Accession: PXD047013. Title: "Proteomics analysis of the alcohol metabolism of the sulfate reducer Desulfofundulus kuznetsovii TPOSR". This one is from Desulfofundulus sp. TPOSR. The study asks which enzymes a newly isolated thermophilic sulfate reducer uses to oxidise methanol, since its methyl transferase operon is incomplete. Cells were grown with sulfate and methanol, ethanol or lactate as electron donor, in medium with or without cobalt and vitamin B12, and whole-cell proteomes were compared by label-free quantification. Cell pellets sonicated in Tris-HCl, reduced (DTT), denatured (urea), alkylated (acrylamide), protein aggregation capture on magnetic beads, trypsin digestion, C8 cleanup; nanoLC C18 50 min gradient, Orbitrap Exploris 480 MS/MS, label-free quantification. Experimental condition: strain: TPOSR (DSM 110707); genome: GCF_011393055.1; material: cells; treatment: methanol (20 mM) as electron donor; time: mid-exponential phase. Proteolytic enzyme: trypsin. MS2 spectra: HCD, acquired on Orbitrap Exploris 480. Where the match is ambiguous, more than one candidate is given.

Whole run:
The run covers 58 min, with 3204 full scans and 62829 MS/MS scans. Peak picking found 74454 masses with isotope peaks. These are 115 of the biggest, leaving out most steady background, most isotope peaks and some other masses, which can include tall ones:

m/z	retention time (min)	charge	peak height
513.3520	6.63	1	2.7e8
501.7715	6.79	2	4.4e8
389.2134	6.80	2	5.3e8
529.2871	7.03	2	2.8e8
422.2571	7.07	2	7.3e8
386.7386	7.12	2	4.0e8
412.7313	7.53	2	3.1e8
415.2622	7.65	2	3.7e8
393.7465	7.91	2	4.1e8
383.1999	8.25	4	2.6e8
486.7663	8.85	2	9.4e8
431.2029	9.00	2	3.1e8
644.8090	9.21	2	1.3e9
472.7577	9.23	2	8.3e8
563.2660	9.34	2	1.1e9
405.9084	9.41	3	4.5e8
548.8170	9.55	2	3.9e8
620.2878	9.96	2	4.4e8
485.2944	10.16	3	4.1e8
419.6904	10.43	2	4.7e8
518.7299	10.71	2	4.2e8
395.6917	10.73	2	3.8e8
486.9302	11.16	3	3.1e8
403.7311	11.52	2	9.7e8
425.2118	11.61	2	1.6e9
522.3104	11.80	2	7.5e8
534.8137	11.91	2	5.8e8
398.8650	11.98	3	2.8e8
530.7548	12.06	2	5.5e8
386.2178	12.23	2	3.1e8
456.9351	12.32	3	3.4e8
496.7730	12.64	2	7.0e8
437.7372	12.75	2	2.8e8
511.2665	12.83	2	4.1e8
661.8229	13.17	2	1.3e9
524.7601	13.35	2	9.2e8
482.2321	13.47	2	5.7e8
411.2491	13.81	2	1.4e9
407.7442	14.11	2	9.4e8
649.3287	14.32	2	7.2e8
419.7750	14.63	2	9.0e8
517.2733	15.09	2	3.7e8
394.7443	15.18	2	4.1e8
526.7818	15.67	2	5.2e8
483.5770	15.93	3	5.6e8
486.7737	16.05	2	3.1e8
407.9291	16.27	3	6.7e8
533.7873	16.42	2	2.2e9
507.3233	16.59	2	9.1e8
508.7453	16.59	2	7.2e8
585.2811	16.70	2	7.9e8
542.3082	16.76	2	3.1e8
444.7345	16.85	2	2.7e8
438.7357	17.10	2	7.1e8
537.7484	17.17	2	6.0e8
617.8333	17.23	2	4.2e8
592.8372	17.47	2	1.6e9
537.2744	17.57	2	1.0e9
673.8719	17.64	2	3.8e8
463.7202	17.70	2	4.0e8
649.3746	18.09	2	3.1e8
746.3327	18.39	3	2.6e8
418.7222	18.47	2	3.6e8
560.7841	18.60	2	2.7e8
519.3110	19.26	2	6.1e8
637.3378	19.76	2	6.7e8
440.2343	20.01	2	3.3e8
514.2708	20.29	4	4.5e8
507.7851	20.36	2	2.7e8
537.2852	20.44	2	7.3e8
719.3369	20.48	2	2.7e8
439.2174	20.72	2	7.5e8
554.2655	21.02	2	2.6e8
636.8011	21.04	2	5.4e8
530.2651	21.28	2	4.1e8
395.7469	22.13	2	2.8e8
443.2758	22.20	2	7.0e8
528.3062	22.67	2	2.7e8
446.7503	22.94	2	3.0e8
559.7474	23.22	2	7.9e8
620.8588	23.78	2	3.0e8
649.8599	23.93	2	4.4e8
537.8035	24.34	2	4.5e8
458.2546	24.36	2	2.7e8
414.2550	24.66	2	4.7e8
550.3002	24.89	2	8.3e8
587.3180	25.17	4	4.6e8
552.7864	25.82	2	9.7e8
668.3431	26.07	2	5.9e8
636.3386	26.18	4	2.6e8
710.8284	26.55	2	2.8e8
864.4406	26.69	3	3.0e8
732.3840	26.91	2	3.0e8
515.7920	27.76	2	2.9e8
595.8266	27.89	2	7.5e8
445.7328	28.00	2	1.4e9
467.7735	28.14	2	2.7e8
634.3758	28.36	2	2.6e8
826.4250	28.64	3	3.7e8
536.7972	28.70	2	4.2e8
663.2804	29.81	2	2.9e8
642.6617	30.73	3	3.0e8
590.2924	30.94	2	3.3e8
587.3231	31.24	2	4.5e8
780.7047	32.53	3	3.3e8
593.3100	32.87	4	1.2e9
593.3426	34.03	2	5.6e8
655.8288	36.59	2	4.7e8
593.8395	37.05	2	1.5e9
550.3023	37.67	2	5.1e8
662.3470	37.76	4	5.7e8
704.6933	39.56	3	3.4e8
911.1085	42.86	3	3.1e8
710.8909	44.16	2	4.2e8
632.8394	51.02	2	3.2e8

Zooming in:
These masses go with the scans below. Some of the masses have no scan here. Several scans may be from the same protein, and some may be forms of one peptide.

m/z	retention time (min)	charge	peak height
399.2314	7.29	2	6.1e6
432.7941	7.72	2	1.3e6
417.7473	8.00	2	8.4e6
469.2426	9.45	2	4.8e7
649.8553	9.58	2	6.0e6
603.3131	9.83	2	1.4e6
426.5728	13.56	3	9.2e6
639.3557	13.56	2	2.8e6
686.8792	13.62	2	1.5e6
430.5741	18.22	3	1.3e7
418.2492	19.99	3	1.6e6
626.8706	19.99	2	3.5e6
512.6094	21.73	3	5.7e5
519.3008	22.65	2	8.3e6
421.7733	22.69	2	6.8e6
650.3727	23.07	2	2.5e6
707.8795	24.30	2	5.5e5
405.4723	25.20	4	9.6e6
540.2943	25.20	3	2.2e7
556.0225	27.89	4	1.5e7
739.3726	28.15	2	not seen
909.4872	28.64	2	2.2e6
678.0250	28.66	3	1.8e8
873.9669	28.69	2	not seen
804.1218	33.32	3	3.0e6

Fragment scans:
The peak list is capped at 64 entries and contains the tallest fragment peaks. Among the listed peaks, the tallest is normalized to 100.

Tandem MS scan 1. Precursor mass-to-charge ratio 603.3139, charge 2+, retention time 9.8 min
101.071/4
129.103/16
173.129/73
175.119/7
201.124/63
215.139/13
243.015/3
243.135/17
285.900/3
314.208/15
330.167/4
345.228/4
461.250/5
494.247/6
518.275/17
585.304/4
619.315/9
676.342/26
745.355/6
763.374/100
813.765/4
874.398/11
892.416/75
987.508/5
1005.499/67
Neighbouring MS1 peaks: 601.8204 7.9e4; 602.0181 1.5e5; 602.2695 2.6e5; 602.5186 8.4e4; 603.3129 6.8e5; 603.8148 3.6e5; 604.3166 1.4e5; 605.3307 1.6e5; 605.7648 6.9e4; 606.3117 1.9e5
Candidate: TVIESGTGTNAR
Certainty: 99%
Not ruled out: none in contention
Marked peaks: {"a2": 173.129, "y1": 175.119, "b2": 201.124, "internal IE-CO": 215.139, "internal IE": 243.135, "b3": 314.208, "internal IES": 330.167, "y4": 461.250, "y10-H2O^2+": 494.247, "y5": 518.275, "y6": 619.315, "y7": 676.342, "y8-H2O": 745.355, "y8": 763.374, "y9-H2O": 874.398, "y9": 892.416, "y10": 1005.499}

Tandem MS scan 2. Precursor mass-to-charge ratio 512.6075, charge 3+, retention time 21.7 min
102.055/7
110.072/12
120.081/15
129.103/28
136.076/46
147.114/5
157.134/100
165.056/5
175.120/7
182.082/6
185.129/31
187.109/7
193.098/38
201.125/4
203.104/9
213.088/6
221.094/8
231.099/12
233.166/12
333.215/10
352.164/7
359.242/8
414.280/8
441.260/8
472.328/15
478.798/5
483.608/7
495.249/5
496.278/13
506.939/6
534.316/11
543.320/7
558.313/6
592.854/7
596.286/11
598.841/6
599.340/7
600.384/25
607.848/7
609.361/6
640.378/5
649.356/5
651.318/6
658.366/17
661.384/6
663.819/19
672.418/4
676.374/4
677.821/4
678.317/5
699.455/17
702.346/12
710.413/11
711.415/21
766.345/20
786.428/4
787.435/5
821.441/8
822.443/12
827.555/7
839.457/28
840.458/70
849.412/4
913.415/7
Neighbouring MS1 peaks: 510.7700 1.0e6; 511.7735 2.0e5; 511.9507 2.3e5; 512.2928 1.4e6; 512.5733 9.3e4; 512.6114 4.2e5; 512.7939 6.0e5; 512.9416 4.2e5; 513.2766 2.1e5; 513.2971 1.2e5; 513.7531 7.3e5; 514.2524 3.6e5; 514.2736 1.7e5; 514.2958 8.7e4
Candidate: GYTEEEKVQIALR
Certainty: 99%
Not ruled out: none in contention
Marked peaks: {"Imm-E": 102.055, "Imm-Y": 136.076, "y1": 175.120, "a2": 193.098, "b2": 221.094, "y3": 359.242, "y7^2+": 414.280, "y4": 472.328, "y8^2+": 478.798, "parent-NH3^3+": 506.939, "y9-H2O^2+": 534.316, "y9^2+": 543.320, "y10-H2O^2+": 598.841, "y10-NH3^2+": 599.340, "y5": 600.384, "y10^2+": 607.848, "y11-H2O^2+": 649.356, "y11^2+": 658.366, "y6": 699.455, "y7": 827.555}

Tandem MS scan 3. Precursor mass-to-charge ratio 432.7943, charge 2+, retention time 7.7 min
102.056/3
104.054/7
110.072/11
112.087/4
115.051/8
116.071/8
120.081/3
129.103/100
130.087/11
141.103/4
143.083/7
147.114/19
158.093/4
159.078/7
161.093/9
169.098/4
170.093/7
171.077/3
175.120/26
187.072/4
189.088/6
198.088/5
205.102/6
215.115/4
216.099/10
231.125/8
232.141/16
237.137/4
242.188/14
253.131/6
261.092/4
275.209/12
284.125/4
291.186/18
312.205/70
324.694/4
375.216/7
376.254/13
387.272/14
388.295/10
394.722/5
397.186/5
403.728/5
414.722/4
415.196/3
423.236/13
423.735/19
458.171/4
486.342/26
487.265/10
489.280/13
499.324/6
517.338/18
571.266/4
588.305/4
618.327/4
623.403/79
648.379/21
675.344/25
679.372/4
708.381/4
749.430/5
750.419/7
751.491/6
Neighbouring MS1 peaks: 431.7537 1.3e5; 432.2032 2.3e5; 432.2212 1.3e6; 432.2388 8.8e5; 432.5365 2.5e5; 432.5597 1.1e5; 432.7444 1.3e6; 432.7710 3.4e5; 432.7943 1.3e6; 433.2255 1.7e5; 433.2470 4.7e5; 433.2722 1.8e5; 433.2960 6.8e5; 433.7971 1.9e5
Candidate: IKHVLVR
Certainty: 98%
Not ruled out: none in contention
Marked peaks: {"Imm-H": 110.072, "Imm-R-NH3": 112.087, "y1-NH3": 158.093, "y1": 175.120, "b2": 242.188, "y5^2+": 312.205, "y6^2+": 376.254, "y3": 387.272, "y4": 486.342, "y5": 623.403, "y6": 751.491}

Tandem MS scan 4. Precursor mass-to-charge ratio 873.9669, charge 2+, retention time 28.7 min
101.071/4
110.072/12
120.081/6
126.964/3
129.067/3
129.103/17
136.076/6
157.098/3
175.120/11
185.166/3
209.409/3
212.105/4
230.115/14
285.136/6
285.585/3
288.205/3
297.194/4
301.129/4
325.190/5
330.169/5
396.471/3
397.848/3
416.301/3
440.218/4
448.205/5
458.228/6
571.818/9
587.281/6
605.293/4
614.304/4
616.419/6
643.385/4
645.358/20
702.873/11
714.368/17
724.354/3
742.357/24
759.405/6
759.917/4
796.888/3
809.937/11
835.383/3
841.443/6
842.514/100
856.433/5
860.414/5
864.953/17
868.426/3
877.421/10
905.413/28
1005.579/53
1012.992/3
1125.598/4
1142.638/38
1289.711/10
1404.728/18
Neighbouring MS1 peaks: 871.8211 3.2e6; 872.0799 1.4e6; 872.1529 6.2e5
Candidate: GATIDFHYPETVKLR
Certainty: 99%
Not ruled out: none in contention
Marked peaks: {"a2": 101.071, "Imm-H": 110.072, "Imm-F": 120.081, "b2": 129.067, "Imm-Y": 136.076, "y1": 175.120, "b3-H2O": 212.105, "b3": 230.115, "internal FH": 285.136, "y2": 288.205, "internal HY": 301.129, "b4-H2O": 325.190, "internal TID": 330.169, "y3": 416.301, "b5-H2O": 440.218, "b5": 458.228, "y9^2+": 571.818, "b6-H2O": 587.281, "b6": 605.293, "y5": 616.419, "y10^2+": 645.358, "y11^2+": 702.873, "b7-H2O": 724.354, "b7": 742.357, "y12^2+": 759.405, "y13^2+": 809.937, "y7": 842.514, "parent-H2O^2+": 864.953, "a8": 877.421, "b8": 905.413, "y8": 1005.579, "y9": 1142.638, "y10": 1289.711, "y11": 1404.728}

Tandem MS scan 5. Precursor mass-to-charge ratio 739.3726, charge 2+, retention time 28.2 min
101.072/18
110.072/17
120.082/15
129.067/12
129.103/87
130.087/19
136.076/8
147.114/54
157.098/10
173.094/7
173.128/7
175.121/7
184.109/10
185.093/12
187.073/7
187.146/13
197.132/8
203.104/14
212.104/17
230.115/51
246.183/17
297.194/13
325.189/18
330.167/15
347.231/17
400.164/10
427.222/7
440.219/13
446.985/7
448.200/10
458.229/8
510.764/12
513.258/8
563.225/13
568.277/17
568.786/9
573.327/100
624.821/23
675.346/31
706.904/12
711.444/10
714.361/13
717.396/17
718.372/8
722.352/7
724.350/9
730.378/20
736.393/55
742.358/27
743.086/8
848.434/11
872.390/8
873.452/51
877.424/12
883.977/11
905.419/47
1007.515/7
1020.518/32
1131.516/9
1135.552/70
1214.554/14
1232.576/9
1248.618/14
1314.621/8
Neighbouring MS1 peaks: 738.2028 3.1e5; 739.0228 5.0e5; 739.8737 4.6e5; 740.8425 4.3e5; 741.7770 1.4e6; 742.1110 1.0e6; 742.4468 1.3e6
Compared with scan 4, this peptide measures about 269.19 Da lighter. Recurring here: scan 4's b2, b3, b5, b7 and b8. Shifted by that mass: scan 4's y3 to 147.114 (y1 here), y5 to 347.231 (y3 here), y7 to 573.327 (y5 here), y8 to 736.393 (y6 here), y9 to 873.452 (y7 here).
Candidate: GATIDFHYPETVK
Certainty: 99%
Not ruled out: none in contention
Marked peaks: {"a2": 101.072, "Imm-H": 110.072, "Imm-F": 120.082, "b2": 129.067, "y1-H2O": 129.103, "y1-NH3": 130.087, "Imm-Y": 136.076, "y1": 147.114, "internal AT": 173.094, "b3-H2O": 212.104, "b3": 230.115, "y2": 246.183, "b4-H2O": 325.189, "internal TID": 330.167, "y3": 347.231, "internal DFH": 400.164, "internal PETV": 427.222, "b5-H2O": 440.219, "internal FHY": 448.200, "b5": 458.229, "y8^2+": 510.764, "internal DFHY": 563.225, "y9^2+": 568.277, "y5": 573.327, "y10^2+": 624.821, "y11^2+": 675.346, "a7": 714.361, "b7-H2O": 724.350, "y6": 736.393, "b7": 742.358, "y7": 873.452, "a8": 877.424, "b8": 905.419, "y8": 1020.518, "b10": 1131.516, "y9": 1135.552, "b11-H2O": 1214.554, "b11": 1232.576}

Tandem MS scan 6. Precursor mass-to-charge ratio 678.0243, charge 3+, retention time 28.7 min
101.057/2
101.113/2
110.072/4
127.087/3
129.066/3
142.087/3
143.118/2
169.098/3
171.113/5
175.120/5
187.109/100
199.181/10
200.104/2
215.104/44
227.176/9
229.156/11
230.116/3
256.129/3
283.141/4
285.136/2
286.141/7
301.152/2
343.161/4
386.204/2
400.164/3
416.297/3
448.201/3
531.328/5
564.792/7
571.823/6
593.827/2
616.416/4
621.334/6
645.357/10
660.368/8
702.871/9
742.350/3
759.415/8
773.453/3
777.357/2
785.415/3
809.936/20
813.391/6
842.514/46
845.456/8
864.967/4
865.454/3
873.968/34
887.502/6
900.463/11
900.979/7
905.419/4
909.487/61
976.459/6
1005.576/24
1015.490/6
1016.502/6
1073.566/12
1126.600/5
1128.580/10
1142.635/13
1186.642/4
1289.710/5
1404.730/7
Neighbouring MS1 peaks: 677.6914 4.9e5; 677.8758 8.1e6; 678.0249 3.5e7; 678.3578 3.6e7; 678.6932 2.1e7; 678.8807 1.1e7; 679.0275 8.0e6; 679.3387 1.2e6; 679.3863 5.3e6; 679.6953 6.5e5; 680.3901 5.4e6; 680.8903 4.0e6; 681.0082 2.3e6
Against scan 4, the neutral mass is about 285.13 Da heavier. Shared peaks include scan 4's y9, y9^2+, y10, y10^2+, y11, y11^2+, y12^2+ and y13^2+.
Candidate: DVAGATIDFHYPETVKLR
Certainty: 99%
Not ruled out: none in contention
Marked peaks: {"Imm-H": 110.072, "internal AG": 129.066, "internal VA-CO": 143.118, "internal VA": 171.113, "y1": 175.120, "a2": 187.109, "internal AGA": 200.104, "b2": 215.104, "internal GAT": 230.116, "internal FH": 285.136, "b3": 286.141, "internal AGAT": 301.152, "b4": 343.161, "internal DFH": 400.164, "y3": 416.297, "internal FHY": 448.201, "y9^2+": 571.823, "y5": 616.416, "y10^2+": 645.357, "y11^2+": 702.871, "y12^2+": 759.415, "y13^2+": 809.936, "y7": 842.514, "y14^2+": 845.456, "y15-H2O^2+": 864.967, "y15-NH3^2+": 865.454, "y15^2+": 873.968, "y16-NH3^2+": 900.979, "y16^2+": 909.487, "y8": 1005.576, "y9": 1142.635, "y10": 1289.710, "y11": 1404.730}

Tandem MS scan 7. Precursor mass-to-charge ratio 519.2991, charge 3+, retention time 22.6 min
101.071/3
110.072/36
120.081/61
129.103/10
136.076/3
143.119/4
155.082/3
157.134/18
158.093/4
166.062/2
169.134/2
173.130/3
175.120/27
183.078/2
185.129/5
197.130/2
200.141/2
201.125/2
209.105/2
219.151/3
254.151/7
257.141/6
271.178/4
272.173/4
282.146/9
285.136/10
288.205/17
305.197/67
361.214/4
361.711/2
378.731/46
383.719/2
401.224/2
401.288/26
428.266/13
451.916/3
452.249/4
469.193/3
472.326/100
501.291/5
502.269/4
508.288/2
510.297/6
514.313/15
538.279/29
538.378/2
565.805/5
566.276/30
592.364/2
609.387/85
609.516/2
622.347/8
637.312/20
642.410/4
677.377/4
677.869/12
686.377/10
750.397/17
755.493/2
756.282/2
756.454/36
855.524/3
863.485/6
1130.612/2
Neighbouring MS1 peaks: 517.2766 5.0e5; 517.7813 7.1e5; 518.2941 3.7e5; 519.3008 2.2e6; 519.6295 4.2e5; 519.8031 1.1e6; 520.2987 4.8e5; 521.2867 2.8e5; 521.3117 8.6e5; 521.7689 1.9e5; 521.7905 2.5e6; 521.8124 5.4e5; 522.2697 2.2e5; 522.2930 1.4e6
Candidate: unidentified

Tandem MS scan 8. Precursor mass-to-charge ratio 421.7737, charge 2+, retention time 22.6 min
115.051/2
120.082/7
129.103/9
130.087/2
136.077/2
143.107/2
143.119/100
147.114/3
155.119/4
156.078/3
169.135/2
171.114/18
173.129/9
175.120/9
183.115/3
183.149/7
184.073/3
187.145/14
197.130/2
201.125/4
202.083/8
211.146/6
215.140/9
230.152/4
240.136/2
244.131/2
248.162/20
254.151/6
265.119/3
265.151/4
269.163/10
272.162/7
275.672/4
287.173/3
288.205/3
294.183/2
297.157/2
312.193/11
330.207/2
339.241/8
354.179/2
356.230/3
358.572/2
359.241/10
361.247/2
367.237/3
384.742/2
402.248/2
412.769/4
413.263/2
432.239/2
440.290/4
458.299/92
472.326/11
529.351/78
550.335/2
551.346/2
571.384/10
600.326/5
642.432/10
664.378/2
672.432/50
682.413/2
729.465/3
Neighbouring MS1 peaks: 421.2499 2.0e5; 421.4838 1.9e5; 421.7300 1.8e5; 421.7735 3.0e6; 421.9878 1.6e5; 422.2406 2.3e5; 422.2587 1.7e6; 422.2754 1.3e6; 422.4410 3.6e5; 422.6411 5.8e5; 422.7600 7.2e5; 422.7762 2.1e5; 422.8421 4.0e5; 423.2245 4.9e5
Candidate: GITLPITK
Certainty: 50%
Not ruled out: GITIPITK [50%]
The I/L forms fit the peaks equally well.
Marked peaks (first sequence): {"y1-H2O": 129.103, "y1-NH3": 130.087, "a2": 143.119, "y1": 147.114, "b2": 171.114, "internal LP-CO": 183.149, "internal IT-CO": 187.145, "internal IT-H2O": 197.130, "internal LP": 211.146, "internal IT": 215.140, "y2-H2O": 230.152, "y2": 248.162, "b3-H2O": 254.151, "b3": 272.162, "internal TLP-H2O": 294.183, "internal TLP": 312.193, "y3": 361.247, "b4-H2O": 367.237, "parent-H2O^2+": 412.769, "parent-NH3^2+": 413.263, "y4-H2O": 440.290, "y4": 458.299, "y5": 571.384, "y6": 672.432}

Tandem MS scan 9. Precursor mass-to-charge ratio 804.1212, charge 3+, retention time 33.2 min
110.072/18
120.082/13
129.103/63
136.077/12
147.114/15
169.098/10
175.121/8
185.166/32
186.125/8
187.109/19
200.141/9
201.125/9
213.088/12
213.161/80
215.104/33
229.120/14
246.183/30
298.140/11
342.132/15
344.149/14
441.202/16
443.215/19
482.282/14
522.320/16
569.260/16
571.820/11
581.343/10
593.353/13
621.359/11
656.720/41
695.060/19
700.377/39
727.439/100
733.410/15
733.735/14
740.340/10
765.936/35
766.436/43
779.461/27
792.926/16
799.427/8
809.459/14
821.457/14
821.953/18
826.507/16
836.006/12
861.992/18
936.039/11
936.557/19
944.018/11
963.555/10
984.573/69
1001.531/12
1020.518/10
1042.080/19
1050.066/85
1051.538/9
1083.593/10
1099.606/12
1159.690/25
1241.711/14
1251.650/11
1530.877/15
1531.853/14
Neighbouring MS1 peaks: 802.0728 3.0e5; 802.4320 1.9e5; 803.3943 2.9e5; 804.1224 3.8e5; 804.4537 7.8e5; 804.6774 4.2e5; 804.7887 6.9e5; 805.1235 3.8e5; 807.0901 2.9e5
Candidate: VDIDPAEIGKNVPVHVPIVGDVK
Certainty: 99%
Not ruled out: none in contention
Marked peaks: {"Imm-H": 110.072, "y1-H2O": 129.103, "y1": 147.114, "a2": 187.109, "b2": 215.104, "y2": 246.183, "internal PAE": 298.140, "internal DID": 344.149, "internal DIDP": 441.202, "b4": 443.215, "y9^2+": 482.282, "y12-NH3^2+": 621.359, "y20^3+": 695.060, "y7": 727.439, "b7": 740.340, "y15^2+": 779.461, "b15^2+": 792.926, "y8": 826.507, "y16^2+": 836.006, "y18^2+": 936.039, "y9": 963.555, "y19^2+": 984.573, "y20^2+": 1042.080, "y11": 1159.690, "b12": 1251.650}

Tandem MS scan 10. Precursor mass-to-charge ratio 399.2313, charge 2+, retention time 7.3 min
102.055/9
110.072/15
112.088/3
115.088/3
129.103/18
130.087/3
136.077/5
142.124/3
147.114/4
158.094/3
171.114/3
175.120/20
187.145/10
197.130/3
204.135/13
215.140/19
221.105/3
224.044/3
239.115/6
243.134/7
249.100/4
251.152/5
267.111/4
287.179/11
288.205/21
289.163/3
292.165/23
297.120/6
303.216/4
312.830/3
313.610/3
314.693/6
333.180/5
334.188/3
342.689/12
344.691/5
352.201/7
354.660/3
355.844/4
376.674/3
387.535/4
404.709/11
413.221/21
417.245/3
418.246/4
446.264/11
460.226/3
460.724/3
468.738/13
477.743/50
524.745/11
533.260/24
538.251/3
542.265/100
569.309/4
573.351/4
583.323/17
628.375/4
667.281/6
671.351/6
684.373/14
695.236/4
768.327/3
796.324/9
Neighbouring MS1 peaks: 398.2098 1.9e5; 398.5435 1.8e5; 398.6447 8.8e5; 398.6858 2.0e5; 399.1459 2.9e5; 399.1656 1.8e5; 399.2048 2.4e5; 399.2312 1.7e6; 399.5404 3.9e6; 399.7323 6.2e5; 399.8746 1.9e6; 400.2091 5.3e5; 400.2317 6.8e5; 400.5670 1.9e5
Candidate: LTHLEGK
Certainty: 99%
Not ruled out: none in contention
Marked peaks: {"Imm-E": 102.055, "Imm-H": 110.072, "y1-H2O": 129.103, "y1-NH3": 130.087, "y1": 147.114, "a2": 187.145, "b2-H2O": 197.130, "y2": 204.135, "b2": 215.140, "y5^2+": 292.165, "y3": 333.180, "b3-H2O": 334.188, "y6^2+": 342.689, "b3": 352.201, "y4": 446.264, "y5": 583.323, "y6": 684.373}

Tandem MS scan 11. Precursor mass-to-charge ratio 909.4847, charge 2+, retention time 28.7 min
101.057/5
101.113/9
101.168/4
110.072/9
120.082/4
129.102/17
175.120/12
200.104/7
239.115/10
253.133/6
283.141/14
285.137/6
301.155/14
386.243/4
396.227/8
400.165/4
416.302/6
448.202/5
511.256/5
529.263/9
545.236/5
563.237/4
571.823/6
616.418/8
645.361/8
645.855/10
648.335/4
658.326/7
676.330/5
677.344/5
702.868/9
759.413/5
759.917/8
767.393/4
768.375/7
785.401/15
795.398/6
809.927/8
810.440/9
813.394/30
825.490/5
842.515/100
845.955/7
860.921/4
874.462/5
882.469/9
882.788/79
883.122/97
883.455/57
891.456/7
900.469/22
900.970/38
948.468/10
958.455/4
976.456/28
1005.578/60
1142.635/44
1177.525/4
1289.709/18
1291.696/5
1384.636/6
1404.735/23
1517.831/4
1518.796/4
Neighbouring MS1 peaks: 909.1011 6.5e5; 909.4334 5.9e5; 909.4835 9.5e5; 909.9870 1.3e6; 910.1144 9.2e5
Compared with scan 4, this peptide measures about 71.04 Da heavier. Recurring here: that scan's y9, y9^2+, y10, y10^2+, y11, y11^2+, y12^2+ and y13^2+. Shifted by that mass: scan 4's b2 to 200.104 (b3 here), b3 to 301.155 (b4 here), b5 to 529.263 (b6 here), b6 to 676.330 (b7 here), b7 to 813.394 (b8 here).
Candidate: AGATIDFHYPETVKLR
Certainty: 99%
Not ruled out: none in contention
Marked peaks: {"Imm-H": 110.072, "Imm-F": 120.082, "y1": 175.120, "b3": 200.104, "b4-H2O": 283.141, "internal FH": 285.137, "b4": 301.155, "b5-H2O": 396.227, "internal DFH": 400.165, "y3": 416.302, "internal FHY": 448.202, "b6-H2O": 511.256, "b6": 529.263, "y9^2+": 571.823, "y5": 616.418, "y10^2+": 645.361, "a7": 648.335, "b7-H2O": 658.326, "b7": 676.330, "y11^2+": 702.868, "y12^2+": 759.413, "y12^2+ isotope": 759.917, "a8": 785.401, "y13^2+": 809.927, "b8": 813.394, "y7-NH3": 825.490, "y7": 842.515, "parent-NH3^2+": 900.970, "a9": 948.468, "b9-H2O": 958.455, "b9": 976.456, "y8": 1005.578, "y9": 1142.635, "y10": 1289.709, "y11": 1404.735, "y12": 1517.831}

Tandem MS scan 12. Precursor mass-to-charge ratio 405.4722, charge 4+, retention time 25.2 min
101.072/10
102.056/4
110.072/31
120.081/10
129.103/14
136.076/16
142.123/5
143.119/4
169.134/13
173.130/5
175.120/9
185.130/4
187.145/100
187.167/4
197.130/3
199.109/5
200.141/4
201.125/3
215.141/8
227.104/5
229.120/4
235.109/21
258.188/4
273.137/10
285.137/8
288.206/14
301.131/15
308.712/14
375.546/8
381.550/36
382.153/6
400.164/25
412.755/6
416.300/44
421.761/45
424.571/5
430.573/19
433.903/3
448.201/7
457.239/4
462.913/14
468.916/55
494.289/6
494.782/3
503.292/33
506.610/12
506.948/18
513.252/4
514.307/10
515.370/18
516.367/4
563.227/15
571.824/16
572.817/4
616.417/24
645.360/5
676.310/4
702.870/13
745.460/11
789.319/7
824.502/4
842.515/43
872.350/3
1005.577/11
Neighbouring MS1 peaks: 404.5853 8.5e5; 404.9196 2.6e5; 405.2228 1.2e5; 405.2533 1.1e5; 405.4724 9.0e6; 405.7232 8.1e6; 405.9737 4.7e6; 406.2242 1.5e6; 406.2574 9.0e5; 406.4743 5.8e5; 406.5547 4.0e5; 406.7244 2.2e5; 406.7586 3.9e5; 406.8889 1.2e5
Against scan 4, the neutral mass is about 128.06 Da lighter. The peaks in common include scan 4's y2, y3, y5, y7, y8, y9^2+, y10^2+ and y11^2+.
Candidate: TIDFHYPETVKLR
Certainty: 99%
Not ruled out: none in contention
Marked peaks: {"Imm-E": 102.056, "Imm-H": 110.072, "Imm-F": 120.081, "Imm-Y": 136.076, "internal TV-CO": 173.130, "y1": 175.120, "a2": 187.145, "b2-H2O": 197.130, "internal PE-CO": 199.109, "y3-NH3^2+": 200.141, "internal TV": 201.125, "b2": 215.141, "internal PE": 227.104, "internal ID": 229.120, "y4^2+": 258.188, "internal HY-CO": 273.137, "internal FH": 285.137, "y2": 288.206, "internal HY": 301.131, "y5^2+": 308.712, "y9^3+": 381.550, "internal DFH": 400.164, "y7-H2O^2+": 412.755, "y3": 416.300, "y7^2+": 421.761, "y10^3+": 430.573, "internal FHY": 448.201, "y11^3+": 468.916, "y8-H2O^2+": 494.289, "y8-NH3^2+": 494.782, "y8^2+": 503.292, "y12^3+": 506.610, "y12^3+ isotope": 506.948, "internal IDFH": 513.252, "y4": 515.370, "internal DFHY": 563.227, "y9^2+": 571.824, "y5": 616.417, "y10^2+": 645.360, "y11^2+": 702.870, "y6": 745.460, "y7-H2O": 824.502, "y7": 842.515, "y8": 1005.577}

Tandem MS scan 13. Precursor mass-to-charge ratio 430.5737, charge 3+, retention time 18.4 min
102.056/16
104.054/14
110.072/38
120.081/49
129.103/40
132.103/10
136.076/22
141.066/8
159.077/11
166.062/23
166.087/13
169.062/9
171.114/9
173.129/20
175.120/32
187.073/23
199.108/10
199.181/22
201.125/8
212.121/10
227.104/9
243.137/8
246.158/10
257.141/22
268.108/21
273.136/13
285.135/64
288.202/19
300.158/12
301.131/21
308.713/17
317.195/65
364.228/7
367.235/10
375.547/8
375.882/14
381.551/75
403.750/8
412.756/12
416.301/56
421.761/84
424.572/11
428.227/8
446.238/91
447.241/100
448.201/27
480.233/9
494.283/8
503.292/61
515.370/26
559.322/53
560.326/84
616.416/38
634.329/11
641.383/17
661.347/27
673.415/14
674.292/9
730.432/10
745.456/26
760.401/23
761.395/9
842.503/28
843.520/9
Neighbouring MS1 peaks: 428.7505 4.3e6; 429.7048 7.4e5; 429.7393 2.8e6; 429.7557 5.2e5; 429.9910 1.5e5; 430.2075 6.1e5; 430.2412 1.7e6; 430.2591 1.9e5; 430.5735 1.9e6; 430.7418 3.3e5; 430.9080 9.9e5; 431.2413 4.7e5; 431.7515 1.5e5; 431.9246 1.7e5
Compared with scan 12, the neutral mass is about 329.16 Da lighter. Shared peaks include that scan's y4, y5, y5^2+, y6, y7, y7^2+, y8^2+ and y9^3+.
Candidate: FHYPETVKLR
Certainty: 99%
Not ruled out: none in contention
Marked peaks: {"Imm-E": 102.056, "Imm-H": 110.072, "Imm-F": 120.081, "Imm-Y": 136.076, "y1": 175.120, "a2": 257.141, "b2": 285.135, "y2": 288.202, "y5^2+": 308.713, "y6-H2O^2+": 364.228, "y9^3+": 381.551, "y7-H2O^2+": 412.756, "y3": 416.301, "y7^2+": 421.761, "parent-H2O^3+": 424.572, "b3": 448.201, "y8-H2O^2+": 494.283, "y8^2+": 503.292, "y4": 515.370, "y5": 616.416, "b5": 674.292, "y6": 745.456, "y7": 842.503}

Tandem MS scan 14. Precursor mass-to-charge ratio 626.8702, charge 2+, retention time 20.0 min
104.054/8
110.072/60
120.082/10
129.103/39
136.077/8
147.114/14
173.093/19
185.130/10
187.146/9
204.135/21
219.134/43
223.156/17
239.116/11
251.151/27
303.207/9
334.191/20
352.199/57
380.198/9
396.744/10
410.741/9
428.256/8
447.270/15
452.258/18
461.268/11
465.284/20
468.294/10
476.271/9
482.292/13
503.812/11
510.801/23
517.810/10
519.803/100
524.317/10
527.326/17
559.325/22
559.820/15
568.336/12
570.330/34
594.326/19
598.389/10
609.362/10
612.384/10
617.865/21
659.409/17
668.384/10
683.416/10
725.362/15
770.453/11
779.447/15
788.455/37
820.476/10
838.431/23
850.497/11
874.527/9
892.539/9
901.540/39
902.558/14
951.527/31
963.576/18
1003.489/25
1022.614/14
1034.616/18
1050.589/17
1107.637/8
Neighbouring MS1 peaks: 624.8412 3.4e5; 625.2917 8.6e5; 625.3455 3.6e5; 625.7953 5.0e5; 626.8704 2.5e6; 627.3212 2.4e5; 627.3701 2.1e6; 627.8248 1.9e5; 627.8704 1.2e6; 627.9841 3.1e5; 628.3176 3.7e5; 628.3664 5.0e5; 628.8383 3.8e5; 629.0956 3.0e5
Compared with scan 10, this peptide measures about 455.28 Da heavier. The peaks in common include that scan's b3. Moved by the same mass, divided by the ion's charge: that scan's y2 to 659.409 (y7 here), y3 to 788.455 (y8 here), y4 to 901.540 (y9 here), y5^2+ to 519.803 (y10^2+ here), y6^2+ to 570.330 (y11^2+ here).
Candidate: LTHLEGKLAATV
Certainty: 99%
Not ruled out: none in contention
Marked peaks: {"Imm-H": 110.072, "internal AT": 173.093, "internal LA": 185.130, "a2": 187.146, "y2": 219.134, "internal HL-CO": 223.156, "internal TH": 239.116, "internal HL": 251.151, "b3-H2O": 334.191, "b3": 352.199, "internal HLE": 380.198, "internal LEGK": 428.256, "b4-H2O": 447.270, "b4": 465.284, "b9^2+": 482.292, "y10-H2O^2+": 510.801, "b10^2+": 517.810, "y10^2+": 519.803, "b11-H2O^2+": 559.325, "b11-NH3^2+": 559.820, "b11^2+": 568.336, "y11^2+": 570.330, "b5": 594.326, "parent-H2O^2+": 617.865, "y7": 659.409, "y8-H2O": 770.453, "b7": 779.447, "y8": 788.455, "b8-H2O": 874.527, "b8": 892.539, "y9": 901.540, "b9": 963.576, "b10": 1034.616}

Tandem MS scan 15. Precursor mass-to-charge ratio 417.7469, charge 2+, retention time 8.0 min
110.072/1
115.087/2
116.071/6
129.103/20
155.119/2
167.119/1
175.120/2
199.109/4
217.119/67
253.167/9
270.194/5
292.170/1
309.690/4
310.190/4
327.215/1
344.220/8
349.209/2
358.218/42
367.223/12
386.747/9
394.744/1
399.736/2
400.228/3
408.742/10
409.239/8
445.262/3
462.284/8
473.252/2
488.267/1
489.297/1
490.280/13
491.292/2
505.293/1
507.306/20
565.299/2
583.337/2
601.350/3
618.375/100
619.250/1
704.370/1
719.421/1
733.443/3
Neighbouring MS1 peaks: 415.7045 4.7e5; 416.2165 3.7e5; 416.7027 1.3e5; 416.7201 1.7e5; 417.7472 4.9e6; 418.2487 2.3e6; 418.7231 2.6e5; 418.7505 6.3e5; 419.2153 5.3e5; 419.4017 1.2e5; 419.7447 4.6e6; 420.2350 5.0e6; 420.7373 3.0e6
Candidate: LRGYKPT
Certainty: 95%
Not ruled out: none in contention
Marked peaks: {"y2-H2O": 199.109, "y2": 217.119, "b2-NH3": 253.167, "b2": 270.194, "internal YK": 292.170, "b5^2+": 309.690, "b3-NH3": 310.190, "b3": 327.215, "b6-H2O^2+": 349.209, "b6^2+": 358.218, "parent-H2O^2+": 408.742, "a4": 462.284, "b4-NH3": 473.252, "b4": 490.280, "internal RGYK": 505.293, "y5": 565.299, "b5-NH3": 601.350, "b5": 618.375, "y6-NH3": 704.370}

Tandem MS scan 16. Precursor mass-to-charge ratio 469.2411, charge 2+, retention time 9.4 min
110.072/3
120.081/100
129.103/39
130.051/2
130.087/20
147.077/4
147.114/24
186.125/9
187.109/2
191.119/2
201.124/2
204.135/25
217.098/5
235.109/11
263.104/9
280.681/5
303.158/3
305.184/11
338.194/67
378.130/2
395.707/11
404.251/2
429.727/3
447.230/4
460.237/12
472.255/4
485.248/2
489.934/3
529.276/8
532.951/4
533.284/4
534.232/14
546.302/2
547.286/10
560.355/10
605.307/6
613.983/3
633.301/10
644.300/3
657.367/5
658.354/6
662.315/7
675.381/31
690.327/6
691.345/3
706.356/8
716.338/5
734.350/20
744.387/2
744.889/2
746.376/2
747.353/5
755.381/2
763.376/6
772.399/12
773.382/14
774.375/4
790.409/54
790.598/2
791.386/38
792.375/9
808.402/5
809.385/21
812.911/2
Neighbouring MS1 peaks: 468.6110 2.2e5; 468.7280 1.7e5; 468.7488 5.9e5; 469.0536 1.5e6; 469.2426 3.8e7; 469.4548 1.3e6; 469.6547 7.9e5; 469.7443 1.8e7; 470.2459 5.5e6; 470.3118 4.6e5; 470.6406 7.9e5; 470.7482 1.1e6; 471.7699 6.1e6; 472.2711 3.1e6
Candidate: FDDRVTGK
Certainty: 99%
Not ruled out: none in contention
Marked peaks: {"Imm-F": 120.081, "y1-H2O": 129.103, "y1-NH3": 130.087, "y1": 147.114, "y2-H2O": 186.125, "y2-NH3": 187.109, "internal VT": 201.124, "y2": 204.135, "a2": 235.109, "b2": 263.104, "y5^2+": 280.681, "y3": 305.184, "y6^2+": 338.194, "b3": 378.130, "y7^2+": 395.707, "y4": 404.251, "parent-H2O^2+": 460.237, "internal DRVT": 472.255, "b4": 534.232, "y5": 560.355, "a5": 605.307, "b5": 633.301, "y6-H2O": 657.367, "y6-NH3": 658.354, "y6": 675.381, "a6": 706.356, "b6-H2O": 716.338, "b6": 734.350, "y7-H2O": 772.399, "y7-NH3": 773.382, "y7": 790.409}

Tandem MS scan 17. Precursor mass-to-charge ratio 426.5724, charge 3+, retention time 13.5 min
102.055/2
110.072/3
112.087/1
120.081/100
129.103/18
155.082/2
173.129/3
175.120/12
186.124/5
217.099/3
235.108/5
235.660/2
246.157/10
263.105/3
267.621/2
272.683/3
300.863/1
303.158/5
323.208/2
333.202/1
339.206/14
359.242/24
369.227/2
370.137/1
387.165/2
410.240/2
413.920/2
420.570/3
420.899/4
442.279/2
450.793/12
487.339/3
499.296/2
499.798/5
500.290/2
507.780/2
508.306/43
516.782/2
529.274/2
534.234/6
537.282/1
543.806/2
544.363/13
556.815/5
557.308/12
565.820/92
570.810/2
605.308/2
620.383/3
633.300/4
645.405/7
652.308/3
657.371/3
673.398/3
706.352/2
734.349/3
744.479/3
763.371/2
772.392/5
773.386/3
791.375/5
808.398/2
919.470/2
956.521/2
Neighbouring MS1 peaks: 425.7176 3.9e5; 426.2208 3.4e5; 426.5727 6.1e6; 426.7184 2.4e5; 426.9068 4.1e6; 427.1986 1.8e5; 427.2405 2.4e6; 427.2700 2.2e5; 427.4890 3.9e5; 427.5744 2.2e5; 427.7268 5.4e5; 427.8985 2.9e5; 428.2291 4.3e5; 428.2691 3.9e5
Relative to scan 16, this peptide measures about 340.23 Da heavier. The peaks in common include scan 16's b2, b4, b5 and b6. Moved by the same mass, divided by the ion's charge: scan 16's y1 to 487.339 (y4 here), y2 to 544.363 (y5 here), y3 to 645.405 (y6 here), y4 to 744.479 (y7 here), y5^2+ to 450.793 (y8^2+ here).
Candidate: FDDRVTGKLAR
Certainty: 99%
Not ruled out: none in contention
Marked peaks: {"Imm-R-NH3": 112.087, "Imm-F": 120.081, "y1": 175.120, "internal GK": 186.124, "a2": 235.108, "y4-NH3^2+": 235.660, "y2": 246.157, "b2": 263.105, "b4^2+": 267.621, "y5^2+": 272.683, "y8^3+": 300.863, "y6^2+": 323.208, "y9^3+": 339.206, "y3": 359.242, "internal DDR": 387.165, "parent-H2O^3+": 420.570, "parent-NH3^3+": 420.899, "y8-NH3^2+": 442.279, "y8^2+": 450.793, "y4": 487.339, "y9-H2O^2+": 499.296, "y9-NH3^2+": 499.798, "b9-H2O^2+": 507.780, "y9^2+": 508.306, "b9^2+": 516.782, "b4": 534.234, "y5": 544.363, "y10-H2O^2+": 556.815, "y10-NH3^2+": 557.308, "y10^2+": 565.820, "a5": 605.308, "b5": 633.300, "y6": 645.405, "a6": 706.352, "b6": 734.349, "y7": 744.479, "b7": 791.375, "b8": 919.470}

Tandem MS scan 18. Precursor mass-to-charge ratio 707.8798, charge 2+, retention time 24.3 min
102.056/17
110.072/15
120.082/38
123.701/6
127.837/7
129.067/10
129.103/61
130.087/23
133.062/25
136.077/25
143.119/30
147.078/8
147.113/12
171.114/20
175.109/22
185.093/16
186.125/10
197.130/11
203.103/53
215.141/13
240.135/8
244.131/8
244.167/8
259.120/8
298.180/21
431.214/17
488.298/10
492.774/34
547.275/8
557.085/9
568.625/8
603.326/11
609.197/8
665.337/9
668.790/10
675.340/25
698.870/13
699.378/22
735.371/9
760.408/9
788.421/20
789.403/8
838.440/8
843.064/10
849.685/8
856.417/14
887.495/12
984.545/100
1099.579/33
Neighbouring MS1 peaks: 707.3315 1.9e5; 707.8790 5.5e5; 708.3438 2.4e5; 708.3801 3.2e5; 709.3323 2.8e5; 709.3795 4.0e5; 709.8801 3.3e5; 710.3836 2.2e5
Candidate: TTLDPVIQEAAEK
Certainty: 99%
Not ruled out: none in contention
Marked peaks: {"Imm-E": 102.056, "y1-H2O": 129.103, "y1-NH3": 130.087, "y1": 147.113, "a2": 175.109, "b2-H2O": 185.093, "internal PV": 197.130, "b2": 203.103, "internal TL": 215.141, "b3-H2O": 298.180, "b4": 431.214, "y9^2+": 492.774, "y5": 547.275, "y6": 675.340, "parent-H2O^2+": 698.870, "parent-NH3^2+": 699.378, "y7": 788.421, "y8": 887.495, "y9": 984.545, "y10": 1099.579}

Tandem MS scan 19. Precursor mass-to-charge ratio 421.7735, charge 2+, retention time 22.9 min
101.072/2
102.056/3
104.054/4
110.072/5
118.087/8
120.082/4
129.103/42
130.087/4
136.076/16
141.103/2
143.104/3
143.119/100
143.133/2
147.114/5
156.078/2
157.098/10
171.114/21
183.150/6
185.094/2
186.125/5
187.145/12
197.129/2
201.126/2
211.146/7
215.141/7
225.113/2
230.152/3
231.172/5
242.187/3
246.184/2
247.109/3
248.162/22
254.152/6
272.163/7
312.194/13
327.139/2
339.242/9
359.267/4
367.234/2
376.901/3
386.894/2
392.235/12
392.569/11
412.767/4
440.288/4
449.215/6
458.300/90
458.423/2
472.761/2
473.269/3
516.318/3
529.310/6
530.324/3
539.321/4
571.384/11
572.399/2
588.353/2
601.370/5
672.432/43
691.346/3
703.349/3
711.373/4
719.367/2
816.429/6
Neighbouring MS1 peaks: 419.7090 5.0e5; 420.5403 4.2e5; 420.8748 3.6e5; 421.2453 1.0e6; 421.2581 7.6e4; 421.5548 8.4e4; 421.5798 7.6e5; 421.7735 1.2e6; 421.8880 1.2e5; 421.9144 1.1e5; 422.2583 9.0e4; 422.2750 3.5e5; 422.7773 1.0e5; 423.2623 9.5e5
Candidate: GITLPITK
Certainty: 50%
Not ruled out: GITIPITK [50%]
The I/L forms fit the peaks equally well.
Marked peaks (first sequence): {"y1-H2O": 129.103, "y1-NH3": 130.087, "a2": 143.119, "y1": 147.114, "b2": 171.114, "internal LP-CO": 183.150, "internal IT-CO": 187.145, "internal IT-H2O": 197.129, "internal LP": 211.146, "internal IT": 215.141, "y2-H2O": 230.152, "y2": 248.162, "b3-H2O": 254.152, "b3": 272.163, "internal TLP": 312.194, "b4-H2O": 367.234, "parent-H2O^2+": 412.767, "y4-H2O": 440.288, "y4": 458.300, "y5": 571.384, "y6": 672.432}

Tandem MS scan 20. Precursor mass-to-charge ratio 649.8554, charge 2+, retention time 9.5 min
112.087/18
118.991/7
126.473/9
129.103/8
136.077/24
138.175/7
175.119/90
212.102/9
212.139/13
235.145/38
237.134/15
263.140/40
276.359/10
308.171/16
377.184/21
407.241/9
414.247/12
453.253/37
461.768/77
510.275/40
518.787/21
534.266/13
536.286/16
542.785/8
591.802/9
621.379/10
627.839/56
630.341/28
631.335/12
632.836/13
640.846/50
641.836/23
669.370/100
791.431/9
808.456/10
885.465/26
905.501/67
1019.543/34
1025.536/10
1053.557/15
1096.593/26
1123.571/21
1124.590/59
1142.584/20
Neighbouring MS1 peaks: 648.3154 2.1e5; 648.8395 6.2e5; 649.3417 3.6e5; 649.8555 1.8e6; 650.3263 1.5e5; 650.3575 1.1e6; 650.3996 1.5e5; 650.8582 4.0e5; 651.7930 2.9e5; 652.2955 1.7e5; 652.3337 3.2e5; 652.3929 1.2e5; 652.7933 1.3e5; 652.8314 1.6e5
Candidate: VYNPRPGTPAAR
Certainty: 99%
Not ruled out: none in contention
Marked peaks: {"Imm-R-NH3": 112.087, "Imm-Y": 136.077, "y1": 175.119, "internal NP": 212.102, "a2": 235.145, "b2": 263.140, "b3": 377.184, "y4": 414.247, "y9-NH3^2+": 453.253, "y9^2+": 461.768, "y10-NH3^2+": 510.275, "y10^2+": 518.787, "y11-NH3^2+": 591.802, "b5": 630.341, "parent-H2O^2+": 640.846, "y7": 669.370, "y8-NH3": 808.456, "b8": 885.465, "y9-NH3": 905.501, "y10-NH3": 1019.543, "b10": 1053.557, "a11": 1096.593, "b11": 1124.590}

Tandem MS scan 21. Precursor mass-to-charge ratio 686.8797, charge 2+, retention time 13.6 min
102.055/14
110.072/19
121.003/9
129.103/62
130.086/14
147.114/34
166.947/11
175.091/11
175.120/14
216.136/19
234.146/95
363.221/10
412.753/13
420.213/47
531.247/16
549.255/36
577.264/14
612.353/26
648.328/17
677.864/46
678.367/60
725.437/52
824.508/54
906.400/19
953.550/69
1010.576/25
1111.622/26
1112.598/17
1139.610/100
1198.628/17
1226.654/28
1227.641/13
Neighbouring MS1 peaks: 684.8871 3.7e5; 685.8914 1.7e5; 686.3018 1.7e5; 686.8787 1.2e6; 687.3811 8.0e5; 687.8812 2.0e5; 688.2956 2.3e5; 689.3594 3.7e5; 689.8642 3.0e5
Candidate: RVEQVLVEGESK
Certainty: 99%
Not ruled out: none in contention
Marked peaks: {"Imm-E": 102.055, "y1-H2O": 129.103, "y1-NH3": 130.086, "y1": 147.114, "y2-H2O": 216.136, "y2": 234.146, "b6^2+": 363.221, "b7^2+": 412.753, "y4": 420.213, "y5-H2O": 531.247, "y5": 549.255, "b5": 612.353, "y6": 648.328, "parent-H2O^2+": 677.864, "parent-NH3^2+": 678.367, "b6": 725.437, "b7": 824.508, "b8": 953.550, "b9": 1010.576, "a10": 1111.622, "b10": 1139.610, "y11-H2O": 1198.628, "b11": 1226.654}

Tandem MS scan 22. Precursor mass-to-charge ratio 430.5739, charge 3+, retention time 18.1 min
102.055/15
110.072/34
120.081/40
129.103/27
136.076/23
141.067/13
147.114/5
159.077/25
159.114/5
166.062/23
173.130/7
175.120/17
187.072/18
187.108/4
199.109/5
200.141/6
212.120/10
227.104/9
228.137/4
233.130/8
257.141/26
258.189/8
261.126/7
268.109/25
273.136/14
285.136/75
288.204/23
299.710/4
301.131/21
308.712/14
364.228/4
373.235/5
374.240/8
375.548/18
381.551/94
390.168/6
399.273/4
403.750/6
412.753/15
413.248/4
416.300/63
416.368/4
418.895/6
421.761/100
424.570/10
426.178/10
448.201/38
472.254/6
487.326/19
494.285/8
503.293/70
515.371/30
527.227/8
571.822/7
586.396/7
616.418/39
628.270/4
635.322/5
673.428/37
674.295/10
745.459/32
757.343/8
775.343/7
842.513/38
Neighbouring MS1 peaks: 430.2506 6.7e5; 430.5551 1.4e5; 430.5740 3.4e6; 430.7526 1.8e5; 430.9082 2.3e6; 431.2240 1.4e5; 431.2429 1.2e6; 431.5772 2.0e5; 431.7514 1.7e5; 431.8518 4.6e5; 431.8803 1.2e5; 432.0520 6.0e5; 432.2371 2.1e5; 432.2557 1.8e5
Same precursor as scan 13 and at about the same time. The peaks in common include that scan's y4, y5, y5^2+, y6, y7, y7^2+, y8^2+ and y9^3+.
Candidate: FHYPETVKLR
Certainty: 99%
Not ruled out: none in contention
Marked peaks: {"Imm-E": 102.055, "Imm-H": 110.072, "Imm-F": 120.081, "Imm-Y": 136.076, "y1": 175.120, "internal PE-CO": 199.109, "y3-NH3^2+": 200.141, "internal PE": 227.104, "internal YP-CO": 233.130, "a2": 257.141, "y4^2+": 258.189, "internal YP": 261.126, "internal HY-CO": 273.136, "b2": 285.136, "y2": 288.204, "y5-H2O^2+": 299.710, "internal HY": 301.131, "y5^2+": 308.712, "y6-H2O^2+": 364.228, "y6^2+": 373.235, "y9^3+": 381.551, "internal YPE": 390.168, "y3-NH3": 399.273, "y7-H2O^2+": 412.753, "y7-NH3^2+": 413.248, "y3": 416.300, "y7^2+": 421.761, "parent-H2O^3+": 424.570, "b3": 448.201, "y8-H2O^2+": 494.285, "y8^2+": 503.293, "y4": 515.371, "internal HYPE": 527.227, "y9^2+": 571.822, "y5": 616.418, "b5": 674.295, "y6": 745.459, "b6": 775.343, "y7": 842.513}

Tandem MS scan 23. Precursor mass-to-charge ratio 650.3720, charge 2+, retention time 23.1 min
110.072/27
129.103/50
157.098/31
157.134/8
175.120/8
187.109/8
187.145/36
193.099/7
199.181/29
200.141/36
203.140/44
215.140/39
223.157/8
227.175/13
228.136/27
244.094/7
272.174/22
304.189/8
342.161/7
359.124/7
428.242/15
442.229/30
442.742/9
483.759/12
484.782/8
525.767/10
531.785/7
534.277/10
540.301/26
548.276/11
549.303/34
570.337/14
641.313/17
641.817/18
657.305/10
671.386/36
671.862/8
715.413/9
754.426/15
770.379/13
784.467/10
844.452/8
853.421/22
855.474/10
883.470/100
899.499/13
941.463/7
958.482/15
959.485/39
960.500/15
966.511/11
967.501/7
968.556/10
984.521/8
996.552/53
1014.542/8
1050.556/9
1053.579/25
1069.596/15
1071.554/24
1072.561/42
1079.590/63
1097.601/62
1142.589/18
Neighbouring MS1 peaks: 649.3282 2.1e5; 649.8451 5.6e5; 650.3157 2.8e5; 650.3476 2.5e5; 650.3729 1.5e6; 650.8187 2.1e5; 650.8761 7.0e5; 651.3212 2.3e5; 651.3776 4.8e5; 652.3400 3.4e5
Candidate: LIERQNEITLA
Certainty: 99%
Not ruled out: none in contention
Marked peaks: {"a2": 199.181, "y2": 203.140, "b2": 227.175, "y3": 304.189, "b9-H2O^2+": 540.301, "b9^2+": 549.303, "b6": 754.426, "a7": 855.474, "b7": 883.470, "a8": 968.556, "b8": 996.552, "b9-H2O": 1079.590, "b9": 1097.601}

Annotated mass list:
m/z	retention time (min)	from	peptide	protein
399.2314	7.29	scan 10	LTHLEGK	miaB
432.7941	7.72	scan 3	IKHVLVR	Acetolactate synthase (A0A1M6E5D1)
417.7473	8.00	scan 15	LRGYKPT	Acetolactate synthase (A0A1M6E5D1)
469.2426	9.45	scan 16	FDDRVTGK	Acetolactate synthase (A0A1M6E5D1)
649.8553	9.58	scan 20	VYNPRPGTPAAR	miaB
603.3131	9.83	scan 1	TVIESGTGTNAR	Penicillin-binding protein 1A (A0A1M6F5J0)
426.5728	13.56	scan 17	FDDRVTGKLAR	Acetolactate synthase (A0A1M6E5D1)
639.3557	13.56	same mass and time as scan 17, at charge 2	FDDRVTGKLAR	Acetolactate synthase (A0A1M6E5D1)
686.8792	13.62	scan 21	RVEQVLVEGESK	miaB
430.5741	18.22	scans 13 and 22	FHYPETVKLR	Acetolactate synthase (A0A1M6E5D1)
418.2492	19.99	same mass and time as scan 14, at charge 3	LTHLEGKLAATV	miaB
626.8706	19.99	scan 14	LTHLEGKLAATV	miaB
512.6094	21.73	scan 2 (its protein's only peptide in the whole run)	GYTEEEKVQIALR	lon (rests on one peptide)
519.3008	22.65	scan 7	not assigned	-
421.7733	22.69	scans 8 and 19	GITLPITK (I or L uncertain)	Acetolactate synthase (A0A1M6E5D1)
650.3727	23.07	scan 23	LIERQNEITLA	miaB
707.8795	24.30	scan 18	TTLDPVIQEAAEK	Penicillin-binding protein 1A (A0A1M6F5J0)
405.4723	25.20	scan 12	TIDFHYPETVKLR	Acetolactate synthase (A0A1M6E5D1)
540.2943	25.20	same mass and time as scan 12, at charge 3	TIDFHYPETVKLR	Acetolactate synthase (A0A1M6E5D1)
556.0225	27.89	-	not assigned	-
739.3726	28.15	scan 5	GATIDFHYPETVK	Acetolactate synthase (A0A1M6E5D1)
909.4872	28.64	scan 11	AGATIDFHYPETVKLR	Acetolactate synthase (A0A1M6E5D1)
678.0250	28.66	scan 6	DVAGATIDFHYPETVKLR	Acetolactate synthase (A0A1M6E5D1)
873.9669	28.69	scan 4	GATIDFHYPETVKLR	Acetolactate synthase (A0A1M6E5D1)
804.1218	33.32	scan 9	VDIDPAEIGKNVPVHVPIVGDVK	Acetolactate synthase (A0A1M6E5D1)

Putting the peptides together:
- Scans 1 and 18: 2 peptides of Penicillin-binding protein 1A (SAMN02745219_01368, A0A1M6F5J0, Desulfofundulus thermosubterraneus). These scans cover residues 298-310 and 535-546 of its 790 residues.
- Scans 3, 4, 5, 6, 8, 9, 11, 12, 13, 15, 16, 17, 19 and 22: 12 peptides of Acetolactate synthase (SAMN02745219_01101, A0A1M6E5D1, Desulfofundulus thermosubterraneus). These scans cover residues 41-47, 118-125, 162-184, 279-289 and 299-321 of its 554 residues.
- Scans 10, 14, 20, 21 and 23: 5 peptides of tRNA-2-methylthio-N(6)-dimethylallyladenosine synthase (miaB, A0A1M6BN26, Desulfofundulus thermosubterraneus). These scans cover residues 340-351, 368-378, 386-397 and 435-446 of its 446 residues.